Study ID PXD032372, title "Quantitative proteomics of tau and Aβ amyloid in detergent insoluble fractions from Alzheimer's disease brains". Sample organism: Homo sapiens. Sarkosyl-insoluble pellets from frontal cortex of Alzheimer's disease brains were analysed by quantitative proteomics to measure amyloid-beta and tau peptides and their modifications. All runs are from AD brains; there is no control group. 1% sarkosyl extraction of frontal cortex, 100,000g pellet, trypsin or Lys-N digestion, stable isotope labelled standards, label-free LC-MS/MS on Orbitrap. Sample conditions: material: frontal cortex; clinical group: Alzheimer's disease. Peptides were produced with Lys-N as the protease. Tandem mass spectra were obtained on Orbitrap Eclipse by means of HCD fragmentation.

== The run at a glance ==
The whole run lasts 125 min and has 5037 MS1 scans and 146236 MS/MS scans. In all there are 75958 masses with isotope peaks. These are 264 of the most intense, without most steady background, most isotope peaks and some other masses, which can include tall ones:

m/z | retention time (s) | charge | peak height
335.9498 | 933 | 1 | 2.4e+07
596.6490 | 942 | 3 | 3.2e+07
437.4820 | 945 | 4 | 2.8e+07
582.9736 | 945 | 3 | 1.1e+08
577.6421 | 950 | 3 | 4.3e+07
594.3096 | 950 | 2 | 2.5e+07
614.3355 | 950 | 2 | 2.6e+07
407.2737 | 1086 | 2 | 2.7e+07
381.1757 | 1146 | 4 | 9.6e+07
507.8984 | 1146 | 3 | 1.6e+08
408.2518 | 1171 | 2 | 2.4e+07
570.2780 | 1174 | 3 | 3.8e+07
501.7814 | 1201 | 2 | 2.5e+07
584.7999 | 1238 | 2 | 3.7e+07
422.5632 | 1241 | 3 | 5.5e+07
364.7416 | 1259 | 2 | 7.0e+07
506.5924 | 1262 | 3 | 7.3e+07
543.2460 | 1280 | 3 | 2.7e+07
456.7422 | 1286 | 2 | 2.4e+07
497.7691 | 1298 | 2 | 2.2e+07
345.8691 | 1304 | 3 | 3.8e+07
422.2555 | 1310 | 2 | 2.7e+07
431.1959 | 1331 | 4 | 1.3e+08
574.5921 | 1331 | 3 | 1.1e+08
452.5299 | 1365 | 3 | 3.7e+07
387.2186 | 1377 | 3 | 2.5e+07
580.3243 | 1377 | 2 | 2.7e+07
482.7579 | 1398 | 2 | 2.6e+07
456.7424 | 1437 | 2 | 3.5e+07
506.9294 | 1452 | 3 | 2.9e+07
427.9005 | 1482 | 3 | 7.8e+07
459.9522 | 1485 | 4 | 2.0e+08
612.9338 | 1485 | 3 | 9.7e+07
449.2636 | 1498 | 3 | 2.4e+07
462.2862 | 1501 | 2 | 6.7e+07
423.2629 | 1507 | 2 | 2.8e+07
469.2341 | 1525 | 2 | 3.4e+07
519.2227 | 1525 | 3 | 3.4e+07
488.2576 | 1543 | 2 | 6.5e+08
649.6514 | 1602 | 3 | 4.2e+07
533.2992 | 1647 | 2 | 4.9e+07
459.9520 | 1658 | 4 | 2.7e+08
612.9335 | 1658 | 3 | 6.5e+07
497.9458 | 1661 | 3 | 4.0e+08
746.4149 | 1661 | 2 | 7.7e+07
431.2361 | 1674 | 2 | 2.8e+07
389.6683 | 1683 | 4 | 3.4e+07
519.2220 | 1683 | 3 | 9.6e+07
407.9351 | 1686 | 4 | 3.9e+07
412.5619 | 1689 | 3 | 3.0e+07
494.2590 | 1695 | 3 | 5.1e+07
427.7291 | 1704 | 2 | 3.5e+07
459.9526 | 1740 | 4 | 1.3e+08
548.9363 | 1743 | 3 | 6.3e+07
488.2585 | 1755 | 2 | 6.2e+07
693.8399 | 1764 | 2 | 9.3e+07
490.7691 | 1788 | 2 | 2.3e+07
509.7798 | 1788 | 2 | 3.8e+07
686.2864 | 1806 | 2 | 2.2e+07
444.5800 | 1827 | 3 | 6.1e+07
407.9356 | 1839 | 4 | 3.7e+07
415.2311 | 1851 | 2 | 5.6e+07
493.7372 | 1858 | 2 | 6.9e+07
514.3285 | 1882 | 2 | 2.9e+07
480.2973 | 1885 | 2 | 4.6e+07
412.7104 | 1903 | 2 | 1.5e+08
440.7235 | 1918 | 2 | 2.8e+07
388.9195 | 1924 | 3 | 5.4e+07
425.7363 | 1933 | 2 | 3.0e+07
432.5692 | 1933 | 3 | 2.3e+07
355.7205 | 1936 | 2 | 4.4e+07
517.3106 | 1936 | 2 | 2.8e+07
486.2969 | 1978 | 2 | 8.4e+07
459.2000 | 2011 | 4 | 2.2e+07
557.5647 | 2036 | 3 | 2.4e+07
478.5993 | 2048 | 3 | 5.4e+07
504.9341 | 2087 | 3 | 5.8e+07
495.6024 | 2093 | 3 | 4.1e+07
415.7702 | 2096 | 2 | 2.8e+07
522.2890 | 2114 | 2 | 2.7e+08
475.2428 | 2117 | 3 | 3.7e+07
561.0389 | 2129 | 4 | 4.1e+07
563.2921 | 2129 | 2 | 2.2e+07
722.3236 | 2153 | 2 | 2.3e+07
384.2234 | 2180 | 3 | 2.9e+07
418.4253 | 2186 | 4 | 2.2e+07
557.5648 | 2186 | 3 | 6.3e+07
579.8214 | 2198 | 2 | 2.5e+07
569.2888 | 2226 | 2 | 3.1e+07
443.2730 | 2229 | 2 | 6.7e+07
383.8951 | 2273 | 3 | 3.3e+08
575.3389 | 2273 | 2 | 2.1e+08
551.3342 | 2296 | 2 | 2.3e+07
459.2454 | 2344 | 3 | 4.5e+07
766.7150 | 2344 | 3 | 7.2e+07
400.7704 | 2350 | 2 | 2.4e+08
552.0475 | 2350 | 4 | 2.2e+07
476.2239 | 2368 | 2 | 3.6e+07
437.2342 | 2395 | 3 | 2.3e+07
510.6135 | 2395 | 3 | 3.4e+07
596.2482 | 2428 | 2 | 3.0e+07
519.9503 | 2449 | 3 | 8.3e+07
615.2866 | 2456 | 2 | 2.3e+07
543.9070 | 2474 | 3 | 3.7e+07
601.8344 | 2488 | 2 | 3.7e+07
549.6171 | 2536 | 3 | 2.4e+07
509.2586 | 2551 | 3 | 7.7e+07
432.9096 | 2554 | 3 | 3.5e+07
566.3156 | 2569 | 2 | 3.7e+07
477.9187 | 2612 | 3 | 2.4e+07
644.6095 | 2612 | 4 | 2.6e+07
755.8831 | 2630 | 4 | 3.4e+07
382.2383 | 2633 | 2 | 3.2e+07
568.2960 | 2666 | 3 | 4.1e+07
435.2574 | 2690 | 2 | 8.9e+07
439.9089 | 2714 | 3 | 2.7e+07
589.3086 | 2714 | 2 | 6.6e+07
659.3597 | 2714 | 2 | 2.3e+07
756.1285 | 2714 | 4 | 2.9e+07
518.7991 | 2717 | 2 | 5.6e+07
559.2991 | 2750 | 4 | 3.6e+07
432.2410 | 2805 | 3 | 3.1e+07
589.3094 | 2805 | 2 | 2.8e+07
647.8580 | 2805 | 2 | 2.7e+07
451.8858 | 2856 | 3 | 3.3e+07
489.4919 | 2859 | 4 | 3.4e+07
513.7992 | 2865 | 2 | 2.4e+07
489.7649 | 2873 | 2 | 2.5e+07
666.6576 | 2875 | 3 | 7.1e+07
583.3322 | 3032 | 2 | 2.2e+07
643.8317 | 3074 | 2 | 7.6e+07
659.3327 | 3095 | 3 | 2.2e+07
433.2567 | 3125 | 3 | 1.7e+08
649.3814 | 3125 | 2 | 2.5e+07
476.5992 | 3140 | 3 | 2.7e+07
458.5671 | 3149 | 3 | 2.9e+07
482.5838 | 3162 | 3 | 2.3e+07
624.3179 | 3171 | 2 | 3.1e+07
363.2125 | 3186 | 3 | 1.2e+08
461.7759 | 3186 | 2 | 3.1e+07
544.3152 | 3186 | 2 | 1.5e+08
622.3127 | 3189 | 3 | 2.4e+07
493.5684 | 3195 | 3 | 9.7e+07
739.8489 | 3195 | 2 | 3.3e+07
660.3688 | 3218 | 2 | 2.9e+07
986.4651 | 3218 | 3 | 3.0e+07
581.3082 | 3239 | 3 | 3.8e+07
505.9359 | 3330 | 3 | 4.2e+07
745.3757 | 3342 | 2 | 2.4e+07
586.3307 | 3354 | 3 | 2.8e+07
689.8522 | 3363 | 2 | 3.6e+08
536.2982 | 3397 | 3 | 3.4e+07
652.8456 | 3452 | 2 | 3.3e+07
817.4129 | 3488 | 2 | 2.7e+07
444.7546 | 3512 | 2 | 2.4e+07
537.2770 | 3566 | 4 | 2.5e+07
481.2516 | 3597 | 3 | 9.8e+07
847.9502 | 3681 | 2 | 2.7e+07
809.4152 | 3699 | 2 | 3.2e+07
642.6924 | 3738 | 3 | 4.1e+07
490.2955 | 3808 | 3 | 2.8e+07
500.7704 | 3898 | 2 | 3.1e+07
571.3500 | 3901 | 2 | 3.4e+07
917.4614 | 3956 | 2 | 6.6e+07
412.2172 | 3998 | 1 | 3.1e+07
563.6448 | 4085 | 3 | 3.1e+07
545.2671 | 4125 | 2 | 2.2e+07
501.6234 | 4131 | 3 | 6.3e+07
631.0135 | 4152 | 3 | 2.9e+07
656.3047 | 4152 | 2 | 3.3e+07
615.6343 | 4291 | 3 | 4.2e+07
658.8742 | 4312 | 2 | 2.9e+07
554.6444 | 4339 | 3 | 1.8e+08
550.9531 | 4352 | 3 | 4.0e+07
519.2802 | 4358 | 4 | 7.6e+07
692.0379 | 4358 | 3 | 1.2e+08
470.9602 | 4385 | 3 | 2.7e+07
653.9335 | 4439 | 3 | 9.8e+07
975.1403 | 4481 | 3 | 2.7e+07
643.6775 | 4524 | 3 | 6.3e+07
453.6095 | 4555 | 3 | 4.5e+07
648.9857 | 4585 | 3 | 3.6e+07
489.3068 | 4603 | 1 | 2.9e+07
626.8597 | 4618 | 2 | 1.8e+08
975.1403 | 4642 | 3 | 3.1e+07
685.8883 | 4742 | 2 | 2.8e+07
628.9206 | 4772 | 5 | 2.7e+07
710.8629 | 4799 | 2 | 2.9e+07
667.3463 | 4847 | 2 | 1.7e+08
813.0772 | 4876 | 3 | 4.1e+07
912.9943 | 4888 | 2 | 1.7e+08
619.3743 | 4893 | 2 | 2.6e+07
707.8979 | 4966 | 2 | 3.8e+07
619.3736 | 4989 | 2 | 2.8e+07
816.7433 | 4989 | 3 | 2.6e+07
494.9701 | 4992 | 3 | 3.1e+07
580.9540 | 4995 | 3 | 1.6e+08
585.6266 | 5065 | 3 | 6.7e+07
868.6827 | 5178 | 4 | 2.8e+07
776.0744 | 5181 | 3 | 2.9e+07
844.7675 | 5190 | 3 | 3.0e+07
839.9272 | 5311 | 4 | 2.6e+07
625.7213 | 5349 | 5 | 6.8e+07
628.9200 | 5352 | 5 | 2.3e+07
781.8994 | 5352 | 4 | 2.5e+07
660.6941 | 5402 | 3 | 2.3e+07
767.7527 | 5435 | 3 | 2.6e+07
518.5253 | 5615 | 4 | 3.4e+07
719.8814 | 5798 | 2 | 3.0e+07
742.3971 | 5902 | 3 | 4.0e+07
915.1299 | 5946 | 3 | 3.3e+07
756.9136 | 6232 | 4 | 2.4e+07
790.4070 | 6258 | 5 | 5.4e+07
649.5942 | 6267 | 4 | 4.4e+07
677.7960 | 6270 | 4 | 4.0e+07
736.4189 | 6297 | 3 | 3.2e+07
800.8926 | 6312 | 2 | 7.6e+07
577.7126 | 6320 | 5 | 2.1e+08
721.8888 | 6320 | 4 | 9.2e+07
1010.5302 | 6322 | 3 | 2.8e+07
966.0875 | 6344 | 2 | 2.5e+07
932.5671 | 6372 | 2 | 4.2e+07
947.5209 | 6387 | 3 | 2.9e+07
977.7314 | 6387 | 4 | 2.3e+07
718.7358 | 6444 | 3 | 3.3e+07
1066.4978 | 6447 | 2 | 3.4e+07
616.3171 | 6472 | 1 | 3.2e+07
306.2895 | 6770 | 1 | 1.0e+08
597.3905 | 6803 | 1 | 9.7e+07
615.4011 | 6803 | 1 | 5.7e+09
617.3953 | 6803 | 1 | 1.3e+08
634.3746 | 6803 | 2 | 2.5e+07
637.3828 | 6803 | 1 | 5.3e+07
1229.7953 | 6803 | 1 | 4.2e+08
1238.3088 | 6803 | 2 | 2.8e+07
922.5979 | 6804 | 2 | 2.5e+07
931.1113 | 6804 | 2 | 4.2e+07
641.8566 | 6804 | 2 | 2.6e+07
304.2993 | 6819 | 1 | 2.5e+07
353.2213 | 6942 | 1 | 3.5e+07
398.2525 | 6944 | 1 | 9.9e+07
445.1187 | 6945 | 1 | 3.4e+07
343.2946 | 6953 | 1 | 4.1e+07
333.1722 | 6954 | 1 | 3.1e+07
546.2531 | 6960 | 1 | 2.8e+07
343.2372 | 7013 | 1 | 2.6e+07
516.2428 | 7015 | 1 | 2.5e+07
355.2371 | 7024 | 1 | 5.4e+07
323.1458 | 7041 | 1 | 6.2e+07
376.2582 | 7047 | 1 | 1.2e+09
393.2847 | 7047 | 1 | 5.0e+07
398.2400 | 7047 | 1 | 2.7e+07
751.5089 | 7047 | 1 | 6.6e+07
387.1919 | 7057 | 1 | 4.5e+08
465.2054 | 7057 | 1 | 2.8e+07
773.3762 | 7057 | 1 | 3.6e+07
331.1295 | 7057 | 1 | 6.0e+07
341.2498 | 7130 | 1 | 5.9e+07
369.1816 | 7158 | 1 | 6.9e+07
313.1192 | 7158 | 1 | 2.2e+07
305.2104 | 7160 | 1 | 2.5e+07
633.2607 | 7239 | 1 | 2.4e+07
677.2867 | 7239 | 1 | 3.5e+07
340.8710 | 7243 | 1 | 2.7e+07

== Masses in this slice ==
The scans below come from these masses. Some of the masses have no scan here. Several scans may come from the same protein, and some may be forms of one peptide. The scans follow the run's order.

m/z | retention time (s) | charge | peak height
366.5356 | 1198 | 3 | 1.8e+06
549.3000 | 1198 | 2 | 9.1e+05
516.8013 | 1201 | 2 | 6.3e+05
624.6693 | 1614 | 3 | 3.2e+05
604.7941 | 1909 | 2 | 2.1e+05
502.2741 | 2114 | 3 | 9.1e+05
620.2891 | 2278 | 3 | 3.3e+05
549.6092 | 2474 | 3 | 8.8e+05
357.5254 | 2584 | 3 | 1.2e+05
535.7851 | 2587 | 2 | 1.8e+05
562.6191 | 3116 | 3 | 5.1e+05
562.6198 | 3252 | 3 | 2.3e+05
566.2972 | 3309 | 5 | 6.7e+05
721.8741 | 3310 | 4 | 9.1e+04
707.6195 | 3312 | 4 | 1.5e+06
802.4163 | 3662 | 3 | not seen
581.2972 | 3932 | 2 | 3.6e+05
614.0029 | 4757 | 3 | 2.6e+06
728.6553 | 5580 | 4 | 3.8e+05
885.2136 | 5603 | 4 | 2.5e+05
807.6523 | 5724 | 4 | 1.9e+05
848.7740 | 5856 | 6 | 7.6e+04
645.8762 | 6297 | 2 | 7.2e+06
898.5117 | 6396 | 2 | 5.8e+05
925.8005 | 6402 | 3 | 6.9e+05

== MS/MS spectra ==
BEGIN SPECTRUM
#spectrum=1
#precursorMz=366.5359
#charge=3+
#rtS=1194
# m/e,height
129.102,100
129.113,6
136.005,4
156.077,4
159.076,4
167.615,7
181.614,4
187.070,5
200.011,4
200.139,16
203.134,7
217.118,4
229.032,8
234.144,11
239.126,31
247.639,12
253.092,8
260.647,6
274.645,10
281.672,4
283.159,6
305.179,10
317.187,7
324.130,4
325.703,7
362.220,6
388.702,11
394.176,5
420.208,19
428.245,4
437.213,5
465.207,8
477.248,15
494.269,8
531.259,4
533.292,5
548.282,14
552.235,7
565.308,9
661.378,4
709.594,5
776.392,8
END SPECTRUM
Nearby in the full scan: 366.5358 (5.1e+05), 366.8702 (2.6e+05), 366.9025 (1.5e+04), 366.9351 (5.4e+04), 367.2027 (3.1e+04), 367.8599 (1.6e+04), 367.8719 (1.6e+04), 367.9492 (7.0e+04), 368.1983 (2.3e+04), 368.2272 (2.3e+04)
Peptide: KLHDALDAKS
Confidence in the match: 0.99
Protein: Fumarate hydratase, mitochondrial (FH, P07954)
Fragment assignments:
234.144	y2
305.179	y3
420.208	y4
533.292	y5
494.269	b4
247.639	b4²⁺
565.308	b5
283.159	b5²⁺
217.118	y2-NH3
362.220	b3-NH3
181.614	b3-NH3²⁺
477.248	b4-NH3
239.126	b4-NH3²⁺
548.282	b5-NH3
274.645	b5-NH3²⁺
776.392	b7-NH3
388.702	b7-NH3²⁺
159.076	int DA-CO
187.070	int DA
200.139	int AK
253.092	int HD
324.130	int HDA
437.213	int LHDA

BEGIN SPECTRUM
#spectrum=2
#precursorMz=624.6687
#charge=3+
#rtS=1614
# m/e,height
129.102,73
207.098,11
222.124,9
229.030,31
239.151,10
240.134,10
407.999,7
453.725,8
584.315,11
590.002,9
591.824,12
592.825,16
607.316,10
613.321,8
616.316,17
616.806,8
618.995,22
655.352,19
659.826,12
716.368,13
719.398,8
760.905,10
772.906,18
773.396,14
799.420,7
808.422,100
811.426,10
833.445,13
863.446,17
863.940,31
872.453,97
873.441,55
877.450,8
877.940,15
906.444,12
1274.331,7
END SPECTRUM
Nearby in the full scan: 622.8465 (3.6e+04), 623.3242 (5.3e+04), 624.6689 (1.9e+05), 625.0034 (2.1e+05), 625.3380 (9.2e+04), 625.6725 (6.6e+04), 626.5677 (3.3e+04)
Peptide: KQAILAAQRRGEDVETS
Confidence in the match: 0.90
Protein: Endothelial differentiation-related factor 1 (EDF1, O60869)
Fragment assignments:
207.098	y2
659.826	y12²⁺
716.368	y13²⁺
772.906	y14²⁺
808.422	y15²⁺
872.453	y16²⁺
719.398	b13²⁺
833.445	b15²⁺
799.420	y15-H2O²⁺
863.446	y16-H2O²⁺
863.940	y16-NH3²⁺
239.151	b2-H2O
240.134	b2-NH3
618.995	prec-NH3³⁺

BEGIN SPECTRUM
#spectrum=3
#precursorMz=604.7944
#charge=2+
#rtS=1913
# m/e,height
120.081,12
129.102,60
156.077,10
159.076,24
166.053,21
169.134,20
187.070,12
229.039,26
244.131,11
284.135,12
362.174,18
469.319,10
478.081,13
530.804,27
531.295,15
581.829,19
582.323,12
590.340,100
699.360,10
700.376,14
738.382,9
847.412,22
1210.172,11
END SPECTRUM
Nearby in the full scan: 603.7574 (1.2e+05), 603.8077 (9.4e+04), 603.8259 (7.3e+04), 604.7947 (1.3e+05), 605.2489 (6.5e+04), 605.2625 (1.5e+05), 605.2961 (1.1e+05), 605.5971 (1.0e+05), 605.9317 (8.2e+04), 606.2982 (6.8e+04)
Peptide: KVVAAC(+57.02)AM(+15.99)PVM(+15.99)
Confidence in the match: 0.90
Protein: NADH-ubiquinone oxidoreductase 75 kDa subunit, mitochondrial (NDUFS1, P28331)
Fragment assignments:
166.053	y1
362.174	y3
469.319	b5
700.376	b7
847.412	b8

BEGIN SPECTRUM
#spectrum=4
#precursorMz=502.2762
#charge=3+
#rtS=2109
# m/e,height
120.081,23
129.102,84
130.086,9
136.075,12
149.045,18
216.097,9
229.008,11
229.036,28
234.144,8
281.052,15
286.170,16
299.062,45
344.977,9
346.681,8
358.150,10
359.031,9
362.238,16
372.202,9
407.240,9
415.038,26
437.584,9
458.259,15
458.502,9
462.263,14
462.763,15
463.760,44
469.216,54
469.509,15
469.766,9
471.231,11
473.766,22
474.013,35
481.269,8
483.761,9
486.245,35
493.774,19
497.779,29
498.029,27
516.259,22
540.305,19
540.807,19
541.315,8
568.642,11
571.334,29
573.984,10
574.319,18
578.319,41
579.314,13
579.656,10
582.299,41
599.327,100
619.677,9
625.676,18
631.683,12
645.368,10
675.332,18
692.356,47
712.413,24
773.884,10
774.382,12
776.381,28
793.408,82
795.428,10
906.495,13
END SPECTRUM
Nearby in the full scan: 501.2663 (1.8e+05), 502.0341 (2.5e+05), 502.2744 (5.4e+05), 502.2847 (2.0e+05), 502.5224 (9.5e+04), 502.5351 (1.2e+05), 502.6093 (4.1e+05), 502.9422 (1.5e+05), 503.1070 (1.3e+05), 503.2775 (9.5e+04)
Peptide: KGWNILTNSEKSK
Confidence in the match: 0.99
Protein: NADH-ubiquinone oxidoreductase 75 kDa subunit, mitochondrial (NDUFS1, P28331)
Fragment assignments:
234.144	y2
362.238	y3
578.319	y5
692.356	y6
346.681	y6²⁺
793.408	y7
906.495	y8
372.202	b3
486.245	b4
599.327	b5
712.413	b6
407.240	b7²⁺
129.102	y1-H2O
130.086	y1-NH3
675.332	y6-NH3
776.381	y7-NH3
469.216	b4-NH3
582.299	b5-NH3
571.334	a5
358.150	int GWN
471.231	int GWNI

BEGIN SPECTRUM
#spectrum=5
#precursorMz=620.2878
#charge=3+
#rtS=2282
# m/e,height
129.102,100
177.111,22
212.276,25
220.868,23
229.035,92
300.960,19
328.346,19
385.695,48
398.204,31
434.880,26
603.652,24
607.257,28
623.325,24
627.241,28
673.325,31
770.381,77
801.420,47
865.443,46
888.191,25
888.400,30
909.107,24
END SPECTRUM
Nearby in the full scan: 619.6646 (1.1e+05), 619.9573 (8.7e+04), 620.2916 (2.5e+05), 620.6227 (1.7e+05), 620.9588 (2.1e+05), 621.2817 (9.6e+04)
Peptide: KKDEESGGGSNPFQHLE
Confidence in the match: 0.90
Protein: Coatomer subunit gamma-1 (COPG1, Q9Y678)
Fragment assignments:
398.204	y3
673.325	y5
770.381	y6
385.695	y6²⁺
129.102	b2²⁺
888.400	b9
623.325	int PFQHL

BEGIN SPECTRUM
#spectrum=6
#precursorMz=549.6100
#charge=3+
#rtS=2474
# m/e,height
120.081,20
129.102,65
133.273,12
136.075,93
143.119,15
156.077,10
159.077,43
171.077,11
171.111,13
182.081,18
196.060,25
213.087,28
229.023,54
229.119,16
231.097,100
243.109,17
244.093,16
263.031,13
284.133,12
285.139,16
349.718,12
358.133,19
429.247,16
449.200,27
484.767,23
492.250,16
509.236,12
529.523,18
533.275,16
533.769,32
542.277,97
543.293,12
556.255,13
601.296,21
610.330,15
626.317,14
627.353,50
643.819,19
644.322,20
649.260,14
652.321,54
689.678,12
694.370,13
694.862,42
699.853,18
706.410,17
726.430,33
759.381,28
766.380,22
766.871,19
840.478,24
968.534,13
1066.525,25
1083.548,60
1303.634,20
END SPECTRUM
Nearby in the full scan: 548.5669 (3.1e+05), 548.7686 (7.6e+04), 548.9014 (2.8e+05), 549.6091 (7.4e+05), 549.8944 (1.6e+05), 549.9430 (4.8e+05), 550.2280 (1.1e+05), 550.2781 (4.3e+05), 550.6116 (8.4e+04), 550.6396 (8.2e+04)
Peptide: KRAAAEVNQDYGLDP
Confidence in the match: 0.99
Protein: Fumarate hydratase, mitochondrial (FH, P07954)
Fragment assignments:
231.097	y2
627.353	b6
726.430	b7
840.478	b8
968.534	b9
484.767	b9²⁺
1083.548	b10
542.277	b10²⁺
1303.634	b12
652.321	b12²⁺
766.380	b14²⁺
213.087	y2-H2O
610.330	b6-NH3
1066.525	b10-NH3
533.275	b10-H2O²⁺
533.769	b10-NH3²⁺
643.819	b12-NH3²⁺
699.853	b13-H2O²⁺
143.119	int GL-CO
171.111	int GL
229.119	int EV
243.109	int NQ
244.093	int QD
358.133	int NQD
449.200	int DYGL
136.075	Imm-Y
644.322	b12-NH3²⁺ M+1

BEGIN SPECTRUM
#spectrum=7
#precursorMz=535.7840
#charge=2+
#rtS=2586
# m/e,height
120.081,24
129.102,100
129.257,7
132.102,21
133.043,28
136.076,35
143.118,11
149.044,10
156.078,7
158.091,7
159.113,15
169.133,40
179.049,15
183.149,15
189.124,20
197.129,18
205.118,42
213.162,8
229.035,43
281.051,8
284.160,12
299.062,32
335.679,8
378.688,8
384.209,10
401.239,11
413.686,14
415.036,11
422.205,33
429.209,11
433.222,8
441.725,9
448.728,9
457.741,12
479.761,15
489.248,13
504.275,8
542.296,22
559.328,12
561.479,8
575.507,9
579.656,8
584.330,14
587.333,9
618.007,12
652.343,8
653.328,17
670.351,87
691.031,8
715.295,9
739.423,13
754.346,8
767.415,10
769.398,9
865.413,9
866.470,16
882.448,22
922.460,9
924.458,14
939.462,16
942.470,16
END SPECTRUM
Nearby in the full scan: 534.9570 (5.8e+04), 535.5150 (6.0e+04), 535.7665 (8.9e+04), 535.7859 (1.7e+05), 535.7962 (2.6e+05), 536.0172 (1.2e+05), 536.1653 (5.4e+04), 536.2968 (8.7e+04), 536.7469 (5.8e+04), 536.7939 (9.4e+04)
Peptide: KTRFAYDGL
Confidence in the match: 0.95
Protein: NADH-ubiquinone oxidoreductase 75 kDa subunit, mitochondrial (NDUFS1, P28331)
Fragment assignments:
132.102	y1
189.124	y2
942.470	y8
767.415	b6
384.209	b6²⁺
882.448	b7
441.725	b7²⁺
939.462	b8
924.458	y8-H2O
587.333	b5-NH3
865.413	b7-NH3
433.222	b7-NH3²⁺
922.460	b8-NH3
739.423	a6
120.081	Imm-F
136.076	Imm-Y

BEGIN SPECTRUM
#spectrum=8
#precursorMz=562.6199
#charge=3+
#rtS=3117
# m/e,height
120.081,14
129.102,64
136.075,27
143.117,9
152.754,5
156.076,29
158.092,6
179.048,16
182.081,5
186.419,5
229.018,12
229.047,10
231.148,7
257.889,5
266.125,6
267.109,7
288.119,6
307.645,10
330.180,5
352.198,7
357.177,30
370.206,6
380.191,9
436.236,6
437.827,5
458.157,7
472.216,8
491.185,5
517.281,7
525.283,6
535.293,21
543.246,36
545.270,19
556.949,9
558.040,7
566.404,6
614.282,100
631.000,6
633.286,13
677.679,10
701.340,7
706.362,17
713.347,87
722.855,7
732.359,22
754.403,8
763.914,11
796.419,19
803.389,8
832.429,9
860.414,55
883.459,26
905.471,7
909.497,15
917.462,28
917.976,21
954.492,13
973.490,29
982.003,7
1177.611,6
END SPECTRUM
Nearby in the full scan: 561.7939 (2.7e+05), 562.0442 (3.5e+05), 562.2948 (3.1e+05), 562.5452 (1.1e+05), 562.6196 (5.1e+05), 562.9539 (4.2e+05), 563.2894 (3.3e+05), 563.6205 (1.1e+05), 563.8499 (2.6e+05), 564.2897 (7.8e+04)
Peptide: KLM(+15.99)DEVAGIVAARHC(+57.02)
Confidence in the match: 0.99
Protein: Cytosolic acyl coenzyme A thioester hydrolase (ACOT7, O00154)
Fragment assignments:
179.048	y1
472.216	y3
543.246	y4
614.282	y5
307.645	y5²⁺
713.347	y6
357.177	y6²⁺
883.459	y8
954.492	y9
633.286	b5
732.359	b6
803.389	b7
860.414	b8
973.490	b9
754.403	b14²⁺
796.419	b8-CH4SO
909.497	b9-CH4SO
556.949	prec-NH3³⁺

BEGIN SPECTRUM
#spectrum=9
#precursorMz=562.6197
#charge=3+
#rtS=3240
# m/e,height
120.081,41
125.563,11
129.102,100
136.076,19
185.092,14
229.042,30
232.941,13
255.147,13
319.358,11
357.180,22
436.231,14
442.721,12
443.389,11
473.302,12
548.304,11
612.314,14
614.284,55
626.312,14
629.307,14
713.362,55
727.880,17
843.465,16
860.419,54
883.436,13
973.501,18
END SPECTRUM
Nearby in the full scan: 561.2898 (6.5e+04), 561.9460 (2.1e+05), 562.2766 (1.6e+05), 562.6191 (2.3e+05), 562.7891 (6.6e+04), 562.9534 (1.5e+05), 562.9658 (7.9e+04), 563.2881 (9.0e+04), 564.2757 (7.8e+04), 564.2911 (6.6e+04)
The same precursor as scan 8, but 2 min later. Shared peaks include that scan's b8, b9, y5 and y6²⁺.
Peptide: KLM(+15.99)DEVAGIVAARHC(+57.02)
Confidence in the match: 0.60
Other candidates: anything else [0.40]
Protein: Cytosolic acyl coenzyme A thioester hydrolase (ACOT7, O00154), if the peptide is right
Fragment assignments:
614.284	y5
357.180	y6²⁺
860.419	b8
973.501	b9

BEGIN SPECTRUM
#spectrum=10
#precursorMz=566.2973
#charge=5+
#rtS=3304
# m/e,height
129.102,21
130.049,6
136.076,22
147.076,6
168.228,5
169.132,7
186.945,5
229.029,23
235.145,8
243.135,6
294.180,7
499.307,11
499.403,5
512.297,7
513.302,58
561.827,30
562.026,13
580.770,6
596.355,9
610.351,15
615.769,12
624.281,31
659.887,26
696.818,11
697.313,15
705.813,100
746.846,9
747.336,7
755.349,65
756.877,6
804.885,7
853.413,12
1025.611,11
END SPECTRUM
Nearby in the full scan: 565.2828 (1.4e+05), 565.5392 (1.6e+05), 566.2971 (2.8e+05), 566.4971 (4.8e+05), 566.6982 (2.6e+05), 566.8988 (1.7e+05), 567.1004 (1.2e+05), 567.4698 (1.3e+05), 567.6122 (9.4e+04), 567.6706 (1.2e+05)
Peptide: KNVDKVLEVPPVVYSRQEQEEEGR
Confidence in the match: 0.90
Protein: Cytosolic acyl coenzyme A thioester hydrolase (ACOT7, O00154)
Fragment assignments:
747.336	y6
580.770	y9²⁺
624.281	y10²⁺
705.813	y11²⁺
755.349	y12²⁺
804.885	y13²⁺
853.413	y14²⁺
1025.611	b9
513.302	b9²⁺
561.827	b10²⁺
610.351	b11²⁺
659.887	b12²⁺
615.769	y10-NH3²⁺
696.818	y11-H2O²⁺
697.313	y11-NH3²⁺
746.846	y12-NH3²⁺
243.135	int LE
294.180	int VPP
136.076	Imm-Y

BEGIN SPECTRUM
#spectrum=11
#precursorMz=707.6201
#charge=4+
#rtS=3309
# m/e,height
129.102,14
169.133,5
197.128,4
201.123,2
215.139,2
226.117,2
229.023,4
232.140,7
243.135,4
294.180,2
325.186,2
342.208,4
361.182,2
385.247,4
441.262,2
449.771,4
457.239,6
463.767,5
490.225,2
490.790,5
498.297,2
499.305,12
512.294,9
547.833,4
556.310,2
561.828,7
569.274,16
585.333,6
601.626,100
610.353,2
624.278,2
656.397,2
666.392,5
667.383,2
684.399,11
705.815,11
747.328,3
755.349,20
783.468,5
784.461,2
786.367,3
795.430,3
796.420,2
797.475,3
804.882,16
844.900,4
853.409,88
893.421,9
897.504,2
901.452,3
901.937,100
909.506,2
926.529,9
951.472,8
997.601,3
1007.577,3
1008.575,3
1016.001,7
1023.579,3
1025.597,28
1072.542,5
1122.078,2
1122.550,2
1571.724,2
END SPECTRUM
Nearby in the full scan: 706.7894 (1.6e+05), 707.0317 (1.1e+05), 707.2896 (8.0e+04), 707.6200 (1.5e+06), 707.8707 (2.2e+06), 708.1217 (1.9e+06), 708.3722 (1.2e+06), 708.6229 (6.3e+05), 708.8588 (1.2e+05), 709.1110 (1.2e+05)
Same neutral mass as scan 10, at another charge and at about the same time. Shared peaks include that scan's b10²⁺, b11²⁺, y6, y10²⁺, y11²⁺, y12²⁺, y13²⁺ and y14²⁺.
Peptide: KNVDKVLEVPPVVYSRQEQEEEGR
Confidence in the match: 0.99
Protein: Cytosolic acyl coenzyme A thioester hydrolase (ACOT7, O00154)
Fragment assignments:
232.140	y2
361.182	y3
490.225	y4
747.328	y6
624.278	y10²⁺
705.815	y11²⁺
755.349	y12²⁺
804.882	y13²⁺
853.409	y14²⁺
569.274	y14³⁺
901.937	y15²⁺
601.626	y15³⁺
951.472	y16²⁺
1016.001	y17²⁺
1072.542	y18²⁺
1122.078	y19²⁺
342.208	b3
457.239	b4
585.333	b5
684.399	b6
926.529	b8
463.767	b8²⁺
1025.597	b9
561.828	b10²⁺
610.353	b11²⁺
844.900	y14-NH3²⁺
893.421	y15-NH3²⁺
226.117	b2-NH3
325.186	b3-NH3
666.392	b6-H2O
667.383	b6-NH3
909.506	b8-NH3
1007.577	b9-H2O
1008.575	b9-NH3
997.601	a9
169.133	int VP-CO
197.128	int VP
215.139	int LE-CO
243.135	int LE
294.180	int VPP
556.310	int PPVVY

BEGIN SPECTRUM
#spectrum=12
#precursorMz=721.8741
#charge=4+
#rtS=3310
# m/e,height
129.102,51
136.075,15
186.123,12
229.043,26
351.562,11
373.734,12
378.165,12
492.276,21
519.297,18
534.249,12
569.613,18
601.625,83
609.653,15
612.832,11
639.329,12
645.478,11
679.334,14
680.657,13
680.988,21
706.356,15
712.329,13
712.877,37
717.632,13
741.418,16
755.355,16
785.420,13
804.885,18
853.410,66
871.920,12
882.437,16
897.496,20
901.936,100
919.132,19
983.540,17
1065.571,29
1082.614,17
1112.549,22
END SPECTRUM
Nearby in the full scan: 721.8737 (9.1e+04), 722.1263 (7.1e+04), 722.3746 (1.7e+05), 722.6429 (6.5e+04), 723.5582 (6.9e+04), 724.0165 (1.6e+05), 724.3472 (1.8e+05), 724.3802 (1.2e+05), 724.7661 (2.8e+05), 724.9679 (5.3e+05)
Peptide: KNVD(+57.02)KVLEVPPVVYSRQEQEEEGR
Confidence in the match: 0.15
Other candidates: KNVDK(+57.02)VLEVPPVVYSRQEQEEEGR [0.10]; K(+57.02)NVDKVLEVPPVVYSRQEQEEEGR [0.05]; anything else [0.70]
Protein: Cytosolic acyl coenzyme A thioester hydrolase (ACOT7, O00154), if the peptide is right
Fragment assignments for the leading candidate:
755.355	y12²⁺
804.885	y13²⁺
853.410	y14²⁺
901.936	y15²⁺
601.625	y15³⁺
741.418	b6
983.540	b8
492.276	b8²⁺
1082.614	b9
136.075	Imm-Y

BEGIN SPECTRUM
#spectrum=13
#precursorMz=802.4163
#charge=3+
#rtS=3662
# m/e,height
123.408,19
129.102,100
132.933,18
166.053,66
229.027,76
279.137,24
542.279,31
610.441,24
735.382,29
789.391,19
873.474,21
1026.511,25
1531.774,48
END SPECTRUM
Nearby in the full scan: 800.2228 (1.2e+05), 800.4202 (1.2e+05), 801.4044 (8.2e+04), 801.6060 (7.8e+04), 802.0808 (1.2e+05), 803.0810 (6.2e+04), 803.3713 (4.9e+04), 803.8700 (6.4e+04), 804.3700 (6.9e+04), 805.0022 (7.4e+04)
Peptide: KRAAAEVNQDYGLDPKIANAIM(+15.99) isolated at M+1
Confidence in the match: 0.60
Other candidates: anything else [0.40]
Protein: Fumarate hydratase, mitochondrial (FH, P07954), if the peptide is right
Fragment assignments:
166.053	y1
279.137	y2
873.474	y8
542.279	b10²⁺
1531.774	b14

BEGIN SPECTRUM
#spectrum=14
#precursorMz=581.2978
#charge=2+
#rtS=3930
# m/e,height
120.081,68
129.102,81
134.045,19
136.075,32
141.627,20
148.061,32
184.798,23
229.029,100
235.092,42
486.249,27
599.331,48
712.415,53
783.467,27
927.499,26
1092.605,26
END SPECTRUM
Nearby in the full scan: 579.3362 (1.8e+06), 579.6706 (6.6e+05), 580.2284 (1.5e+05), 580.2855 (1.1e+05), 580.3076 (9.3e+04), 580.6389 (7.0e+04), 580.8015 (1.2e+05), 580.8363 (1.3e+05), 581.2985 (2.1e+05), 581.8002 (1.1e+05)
Relative to scan 4, this peptide measures about 343.23 Da lighter. The peaks in common include that scan's b4, b5 and b6. Shifted by that mass: that scan's y5 to 235.092 (y2 here).
Peptide: KGWNILTNSE
Confidence in the match: 0.99
Protein: NADH-ubiquinone oxidoreductase 75 kDa subunit, mitochondrial (NDUFS1, P28331)
Fragment assignments:
148.061	y1
235.092	y2
486.249	b4
599.331	b5
712.415	b6
927.499	b8

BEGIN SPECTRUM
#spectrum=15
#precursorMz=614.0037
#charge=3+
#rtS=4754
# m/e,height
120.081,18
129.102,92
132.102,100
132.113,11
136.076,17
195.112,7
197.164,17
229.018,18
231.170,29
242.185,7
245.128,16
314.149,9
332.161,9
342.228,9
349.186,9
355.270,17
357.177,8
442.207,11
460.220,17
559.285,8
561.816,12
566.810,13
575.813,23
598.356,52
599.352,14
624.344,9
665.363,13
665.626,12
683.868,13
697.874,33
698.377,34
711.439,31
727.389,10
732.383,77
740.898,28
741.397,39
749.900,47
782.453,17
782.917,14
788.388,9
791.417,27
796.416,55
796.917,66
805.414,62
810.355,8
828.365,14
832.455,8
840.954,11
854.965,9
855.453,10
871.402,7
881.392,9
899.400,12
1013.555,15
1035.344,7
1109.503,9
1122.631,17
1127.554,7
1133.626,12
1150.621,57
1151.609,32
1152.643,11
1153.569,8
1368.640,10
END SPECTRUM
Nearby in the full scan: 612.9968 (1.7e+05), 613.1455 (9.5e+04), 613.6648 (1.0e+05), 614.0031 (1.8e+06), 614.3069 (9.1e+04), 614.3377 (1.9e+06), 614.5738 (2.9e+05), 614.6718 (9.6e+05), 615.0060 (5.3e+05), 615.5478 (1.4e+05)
Peptide: KILQDIASGSHPFSQVL
Confidence in the match: 0.99
Protein: NADH-ubiquinone oxidoreductase 75 kDa subunit, mitochondrial (NDUFS1, P28331)
Fragment assignments:
132.102	y1
231.170	y2
242.185	b2
355.270	b3
598.356	b5
711.439	b6
1013.555	b10
1150.621	b11
575.813	b11²⁺
624.344	b12²⁺
697.874	b13²⁺
741.397	b14²⁺
805.414	b15²⁺
566.810	b11-H2O²⁺
732.383	b14-H2O²⁺
796.416	b15-H2O²⁺
1122.631	a11
245.128	int PF
314.149	int PFS-H2O
332.161	int PFS
357.177	int LQD
460.220	int PFSQ
559.285	int PFSQV
120.081	Imm-F
698.377	b13²⁺ M+1
796.917	b15-H2O²⁺ M+1

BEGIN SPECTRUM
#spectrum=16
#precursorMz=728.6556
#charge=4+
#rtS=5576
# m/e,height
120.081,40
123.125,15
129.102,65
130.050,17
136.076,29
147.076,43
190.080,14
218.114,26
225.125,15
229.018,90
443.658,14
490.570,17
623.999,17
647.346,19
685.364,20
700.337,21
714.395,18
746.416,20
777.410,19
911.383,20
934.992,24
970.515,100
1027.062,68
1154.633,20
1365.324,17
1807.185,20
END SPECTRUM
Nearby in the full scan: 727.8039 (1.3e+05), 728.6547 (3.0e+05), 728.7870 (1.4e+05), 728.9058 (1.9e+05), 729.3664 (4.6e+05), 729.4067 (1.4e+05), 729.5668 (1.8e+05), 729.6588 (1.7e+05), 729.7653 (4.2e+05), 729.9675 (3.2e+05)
Peptide: KKPM(+15.99)VVLGSSALQRNDGAAILAAVSSIAQ
Confidence in the match: 0.90
Protein: NADH-ubiquinone oxidoreductase 75 kDa subunit, mitochondrial (NDUFS1, P28331)
Fragment assignments:
147.076	y1
218.114	y2
746.416	y8
129.102	b2²⁺
934.992	b18²⁺
970.515	b19²⁺
647.346	b19³⁺
1027.062	b20²⁺
1154.633	b23²⁺
130.050	y1-NH3

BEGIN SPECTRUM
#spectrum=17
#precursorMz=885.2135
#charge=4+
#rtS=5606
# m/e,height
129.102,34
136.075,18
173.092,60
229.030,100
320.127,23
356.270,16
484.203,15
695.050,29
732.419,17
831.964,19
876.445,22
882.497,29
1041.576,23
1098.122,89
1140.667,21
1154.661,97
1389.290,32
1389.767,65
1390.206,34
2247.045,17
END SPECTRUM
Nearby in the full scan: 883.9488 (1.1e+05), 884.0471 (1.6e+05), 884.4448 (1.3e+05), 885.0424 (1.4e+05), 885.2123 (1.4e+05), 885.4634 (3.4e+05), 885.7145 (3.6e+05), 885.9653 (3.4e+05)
Peptide: KIANDIRFLGSGPRSGLGELILPENEPGSSIM(+15.99)PG
Confidence in the match: 0.60
Other candidates: anything else [0.40]
Protein: Fumarate hydratase, mitochondrial (FH, P07954), if the peptide is right
Fragment assignments:
173.092	y2
320.127	y3
1041.576	b20²⁺
1098.122	b21²⁺
732.419	b21³⁺
1154.661	b22²⁺

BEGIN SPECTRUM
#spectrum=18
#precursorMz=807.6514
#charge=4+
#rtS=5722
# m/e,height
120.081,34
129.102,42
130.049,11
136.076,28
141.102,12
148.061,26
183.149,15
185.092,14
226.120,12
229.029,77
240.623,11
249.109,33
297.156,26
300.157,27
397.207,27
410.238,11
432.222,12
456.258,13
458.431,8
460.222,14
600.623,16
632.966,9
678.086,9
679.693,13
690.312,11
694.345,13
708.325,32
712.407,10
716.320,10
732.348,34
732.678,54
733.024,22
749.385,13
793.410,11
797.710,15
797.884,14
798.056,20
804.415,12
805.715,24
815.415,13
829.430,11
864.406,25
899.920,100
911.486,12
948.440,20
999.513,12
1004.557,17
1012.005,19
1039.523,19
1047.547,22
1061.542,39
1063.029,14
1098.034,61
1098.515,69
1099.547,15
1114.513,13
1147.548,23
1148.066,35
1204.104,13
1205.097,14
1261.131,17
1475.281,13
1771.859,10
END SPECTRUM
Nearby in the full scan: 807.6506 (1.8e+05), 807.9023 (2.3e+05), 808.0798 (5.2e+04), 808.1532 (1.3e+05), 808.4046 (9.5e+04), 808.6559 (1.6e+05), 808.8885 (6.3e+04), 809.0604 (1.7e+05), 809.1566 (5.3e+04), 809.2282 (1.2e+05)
Peptide: KDC(+57.02)FIIYQGHHGDVGAPIADVILPGAAYTE
Confidence in the match: 0.90
Protein: NADH-ubiquinone oxidoreductase 75 kDa subunit, mitochondrial (NDUFS1, P28331)
Fragment assignments:
148.061	y1
249.109	y2
708.325	y7
864.406	b15²⁺
899.920	b16²⁺
948.440	b17²⁺
1098.034	b20²⁺
732.348	b20³⁺
1147.548	b21²⁺
1204.104	b22²⁺
130.049	y1-H2O
690.312	y7-H2O
226.120	b2-H2O
297.156	int PGAA
300.157	int IAD
397.207	int PIAD
460.222	int PGAAY
120.081	Imm-F
136.076	Imm-Y
732.678	b20³⁺ M+1

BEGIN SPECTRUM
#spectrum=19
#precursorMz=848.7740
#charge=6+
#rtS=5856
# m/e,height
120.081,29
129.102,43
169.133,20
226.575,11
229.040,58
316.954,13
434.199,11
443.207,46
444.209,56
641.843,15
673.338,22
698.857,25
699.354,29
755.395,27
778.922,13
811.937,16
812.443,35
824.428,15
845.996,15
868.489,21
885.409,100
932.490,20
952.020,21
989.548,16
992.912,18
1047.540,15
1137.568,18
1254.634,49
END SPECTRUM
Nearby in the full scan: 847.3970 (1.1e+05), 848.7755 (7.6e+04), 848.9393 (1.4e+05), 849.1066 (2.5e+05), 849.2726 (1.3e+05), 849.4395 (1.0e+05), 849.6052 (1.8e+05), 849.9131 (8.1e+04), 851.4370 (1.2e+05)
Peptide: none found

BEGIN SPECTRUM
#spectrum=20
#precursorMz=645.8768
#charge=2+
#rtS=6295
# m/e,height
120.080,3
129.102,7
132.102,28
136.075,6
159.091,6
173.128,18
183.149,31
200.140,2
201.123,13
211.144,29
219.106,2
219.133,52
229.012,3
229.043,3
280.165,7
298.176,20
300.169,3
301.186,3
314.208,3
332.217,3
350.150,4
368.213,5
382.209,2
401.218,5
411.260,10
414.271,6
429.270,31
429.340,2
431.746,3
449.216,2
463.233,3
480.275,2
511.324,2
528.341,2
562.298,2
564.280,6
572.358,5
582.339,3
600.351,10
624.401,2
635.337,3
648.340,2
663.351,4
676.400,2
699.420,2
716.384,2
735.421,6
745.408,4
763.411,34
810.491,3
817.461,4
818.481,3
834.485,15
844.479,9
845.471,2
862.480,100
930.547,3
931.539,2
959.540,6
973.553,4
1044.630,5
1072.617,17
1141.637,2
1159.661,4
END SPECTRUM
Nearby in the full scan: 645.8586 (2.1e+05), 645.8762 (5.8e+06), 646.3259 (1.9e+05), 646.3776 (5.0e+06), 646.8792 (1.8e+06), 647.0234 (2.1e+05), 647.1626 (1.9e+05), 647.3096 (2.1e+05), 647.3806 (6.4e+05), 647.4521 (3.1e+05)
Peptide: KATLWYVPLSL
Confidence in the match: 0.99
Protein: Cytosolic acyl coenzyme A thioester hydrolase (ACOT7, O00154)
Fragment assignments:
132.102	y1
219.133	y2
332.217	y3
429.270	y4
528.341	y5
200.140	b2
301.186	b3
414.271	b4
600.351	b5
763.411	b6
382.209	b6²⁺
862.480	b7
431.746	b7²⁺
959.540	b8
480.275	b8²⁺
1072.617	b9
1159.661	b10
201.123	y2-H2O
314.208	y3-H2O
411.260	y4-H2O
582.339	b5-H2O
745.408	b6-H2O
844.479	b7-H2O
1141.637	b10-H2O
572.358	a5
735.421	a6
834.485	a7
931.539	a8
183.149	int PL-CO
211.144	int PL
280.165	int PLS-H2O
298.176	int PLS
300.169	int LW
350.150	int WY
401.218	int TLW
449.216	int WYV
463.233	int LWY
562.298	int LWYV
564.280	int TLWY
136.075	Imm-Y
159.091	Imm-W

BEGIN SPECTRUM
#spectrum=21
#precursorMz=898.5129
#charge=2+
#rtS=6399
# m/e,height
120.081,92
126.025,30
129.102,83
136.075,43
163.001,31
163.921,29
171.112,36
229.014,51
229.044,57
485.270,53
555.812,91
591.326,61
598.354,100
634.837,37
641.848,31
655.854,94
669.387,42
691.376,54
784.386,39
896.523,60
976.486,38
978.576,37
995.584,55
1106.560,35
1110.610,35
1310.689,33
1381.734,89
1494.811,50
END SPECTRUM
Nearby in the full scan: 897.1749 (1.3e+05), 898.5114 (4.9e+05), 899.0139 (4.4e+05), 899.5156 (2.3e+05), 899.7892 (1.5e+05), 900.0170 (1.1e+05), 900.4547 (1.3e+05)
Peptide: KDVAAIAGGLVDAEALVAL
Confidence in the match: 0.99
Protein: NADH-ubiquinone oxidoreductase 75 kDa subunit, mitochondrial (NDUFS1, P28331)
Fragment assignments:
485.270	b5
598.354	b6
669.387	b7
896.523	b10
995.584	b11
1110.610	b12
555.812	b12²⁺
591.326	b13²⁺
1310.689	b14
655.854	b14²⁺
1381.734	b15
691.376	b15²⁺
1494.811	b16
978.576	b11-NH3
171.112	int VA

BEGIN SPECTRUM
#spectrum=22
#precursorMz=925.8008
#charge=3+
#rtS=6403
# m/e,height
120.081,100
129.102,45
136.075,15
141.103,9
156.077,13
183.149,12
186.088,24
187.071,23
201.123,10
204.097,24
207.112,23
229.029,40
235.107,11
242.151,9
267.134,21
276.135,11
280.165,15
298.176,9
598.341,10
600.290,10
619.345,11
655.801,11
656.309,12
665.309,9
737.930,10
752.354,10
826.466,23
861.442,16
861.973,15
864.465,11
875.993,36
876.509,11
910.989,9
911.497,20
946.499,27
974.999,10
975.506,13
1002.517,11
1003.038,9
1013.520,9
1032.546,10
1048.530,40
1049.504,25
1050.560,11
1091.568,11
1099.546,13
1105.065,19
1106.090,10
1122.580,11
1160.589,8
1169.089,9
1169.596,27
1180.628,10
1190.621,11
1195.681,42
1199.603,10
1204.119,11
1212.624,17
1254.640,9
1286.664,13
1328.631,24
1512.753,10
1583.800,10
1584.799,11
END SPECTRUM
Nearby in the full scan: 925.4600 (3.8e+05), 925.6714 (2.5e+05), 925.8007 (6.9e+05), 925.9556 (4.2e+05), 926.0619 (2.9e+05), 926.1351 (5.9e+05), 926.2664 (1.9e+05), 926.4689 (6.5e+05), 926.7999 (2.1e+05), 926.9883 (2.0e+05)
Peptide: KGLLTYTSWEDALSRVAGM(+15.99)LQSFQG isolated at M+1
Confidence in the match: 0.90
Protein: NADH-ubiquinone oxidoreductase 75 kDa subunit, mitochondrial (NDUFS1, P28331)
Fragment assignments:
204.097	y2
864.465	b8
1050.560	b9
861.442	b15²⁺
910.989	b16²⁺
946.499	b17²⁺
974.999	b18²⁺
1048.530	b19²⁺
1105.065	b20²⁺
1169.089	b21²⁺
1212.624	b22²⁺
186.088	y2-H2O
187.071	y2-NH3
141.103	b3-H2O²⁺
1032.546	b9-H2O
1160.589	b21-NH3²⁺
1204.119	b22-NH3²⁺
120.081	Imm-F
136.075	Imm-Y
911.497	b16²⁺ M+1
975.506	b18²⁺ M+1
1169.596	b21²⁺ M+1

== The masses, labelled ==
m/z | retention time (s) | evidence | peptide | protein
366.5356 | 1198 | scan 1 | KLHDALDAKS | FH
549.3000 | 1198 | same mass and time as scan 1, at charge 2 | KLHDALDAKS | FH
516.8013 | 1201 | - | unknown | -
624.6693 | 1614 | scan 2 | KQAILAAQRRGEDVETS | EDF1
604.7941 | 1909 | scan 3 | KVVAAC(+57.02)AM(+15.99)PVM(+15.99) | NDUFS1
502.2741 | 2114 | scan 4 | KGWNILTNSEKSK | NDUFS1
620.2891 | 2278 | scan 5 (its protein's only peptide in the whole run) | KKDEESGGGSNPFQHLE | COPG1 (rests on one peptide)
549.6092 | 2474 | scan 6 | KRAAAEVNQDYGLDP | FH
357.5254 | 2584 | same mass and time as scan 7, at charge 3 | KTRFAYDGL | NDUFS1
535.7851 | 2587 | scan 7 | KTRFAYDGL | NDUFS1
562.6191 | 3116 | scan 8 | KLM(+15.99)DEVAGIVAARHC(+57.02) | ACOT7
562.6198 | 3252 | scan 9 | KLM(+15.99)DEVAGIVAARHC(+57.02) (uncertain) | ACOT7, if the peptide is right
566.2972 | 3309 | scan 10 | KNVDKVLEVPPVVYSRQEQEEEGR | ACOT7
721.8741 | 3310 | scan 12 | KNVD(+57.02)KVLEVPPVVYSRQEQEEEGR (only a guess) | ACOT7, if the peptide is right
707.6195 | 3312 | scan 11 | KNVDKVLEVPPVVYSRQEQEEEGR | ACOT7
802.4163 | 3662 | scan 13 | KRAAAEVNQDYGLDPKIANAIM(+15.99) isolated at M+1 (uncertain) | FH, if the peptide is right
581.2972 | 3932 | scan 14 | KGWNILTNSE | NDUFS1
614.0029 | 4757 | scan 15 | KILQDIASGSHPFSQVL | NDUFS1
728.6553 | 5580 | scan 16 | KKPM(+15.99)VVLGSSALQRNDGAAILAAVSSIAQ | NDUFS1
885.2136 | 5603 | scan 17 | KIANDIRFLGSGPRSGLGELILPENEPGSSIM(+15.99)PG (uncertain) | FH, if the peptide is right
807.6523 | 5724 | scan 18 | KDC(+57.02)FIIYQGHHGDVGAPIADVILPGAAYTE | NDUFS1
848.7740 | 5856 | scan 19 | unknown | -
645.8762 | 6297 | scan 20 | KATLWYVPLSL | ACOT7
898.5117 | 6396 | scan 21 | KDVAAIAGGLVDAEALVAL | NDUFS1
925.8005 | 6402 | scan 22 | KGLLTYTSWEDALSRVAGM(+15.99)LQSFQG isolated at M+1 | NDUFS1

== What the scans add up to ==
- Scans 1 and 6: 2 peptides of Fumarate hydratase, mitochondrial (FH, P07954). These scans cover residues 100-114 and 213-222 of its 510 residues. Scans 13 and 17 may belong here too.
- Scans 3, 4, 7, 14, 15, 16, 18, 21 and 22: 9 peptides of NADH-ubiquinone oxidoreductase 75 kDa subunit, mitochondrial (NDUFS1, P28331). These scans cover residues 87-110, 289-297, 311-354, 450-466, 470-498 and 562-591 of its 727 residues.
- Scans 8, 10, 11 and 20: 3 peptides of Cytosolic acyl coenzyme A thioester hydrolase (ACOT7, O00154). These scans cover residues 157-191 and 252-266 of its 380 residues. Scans 9 and 12 may belong here too.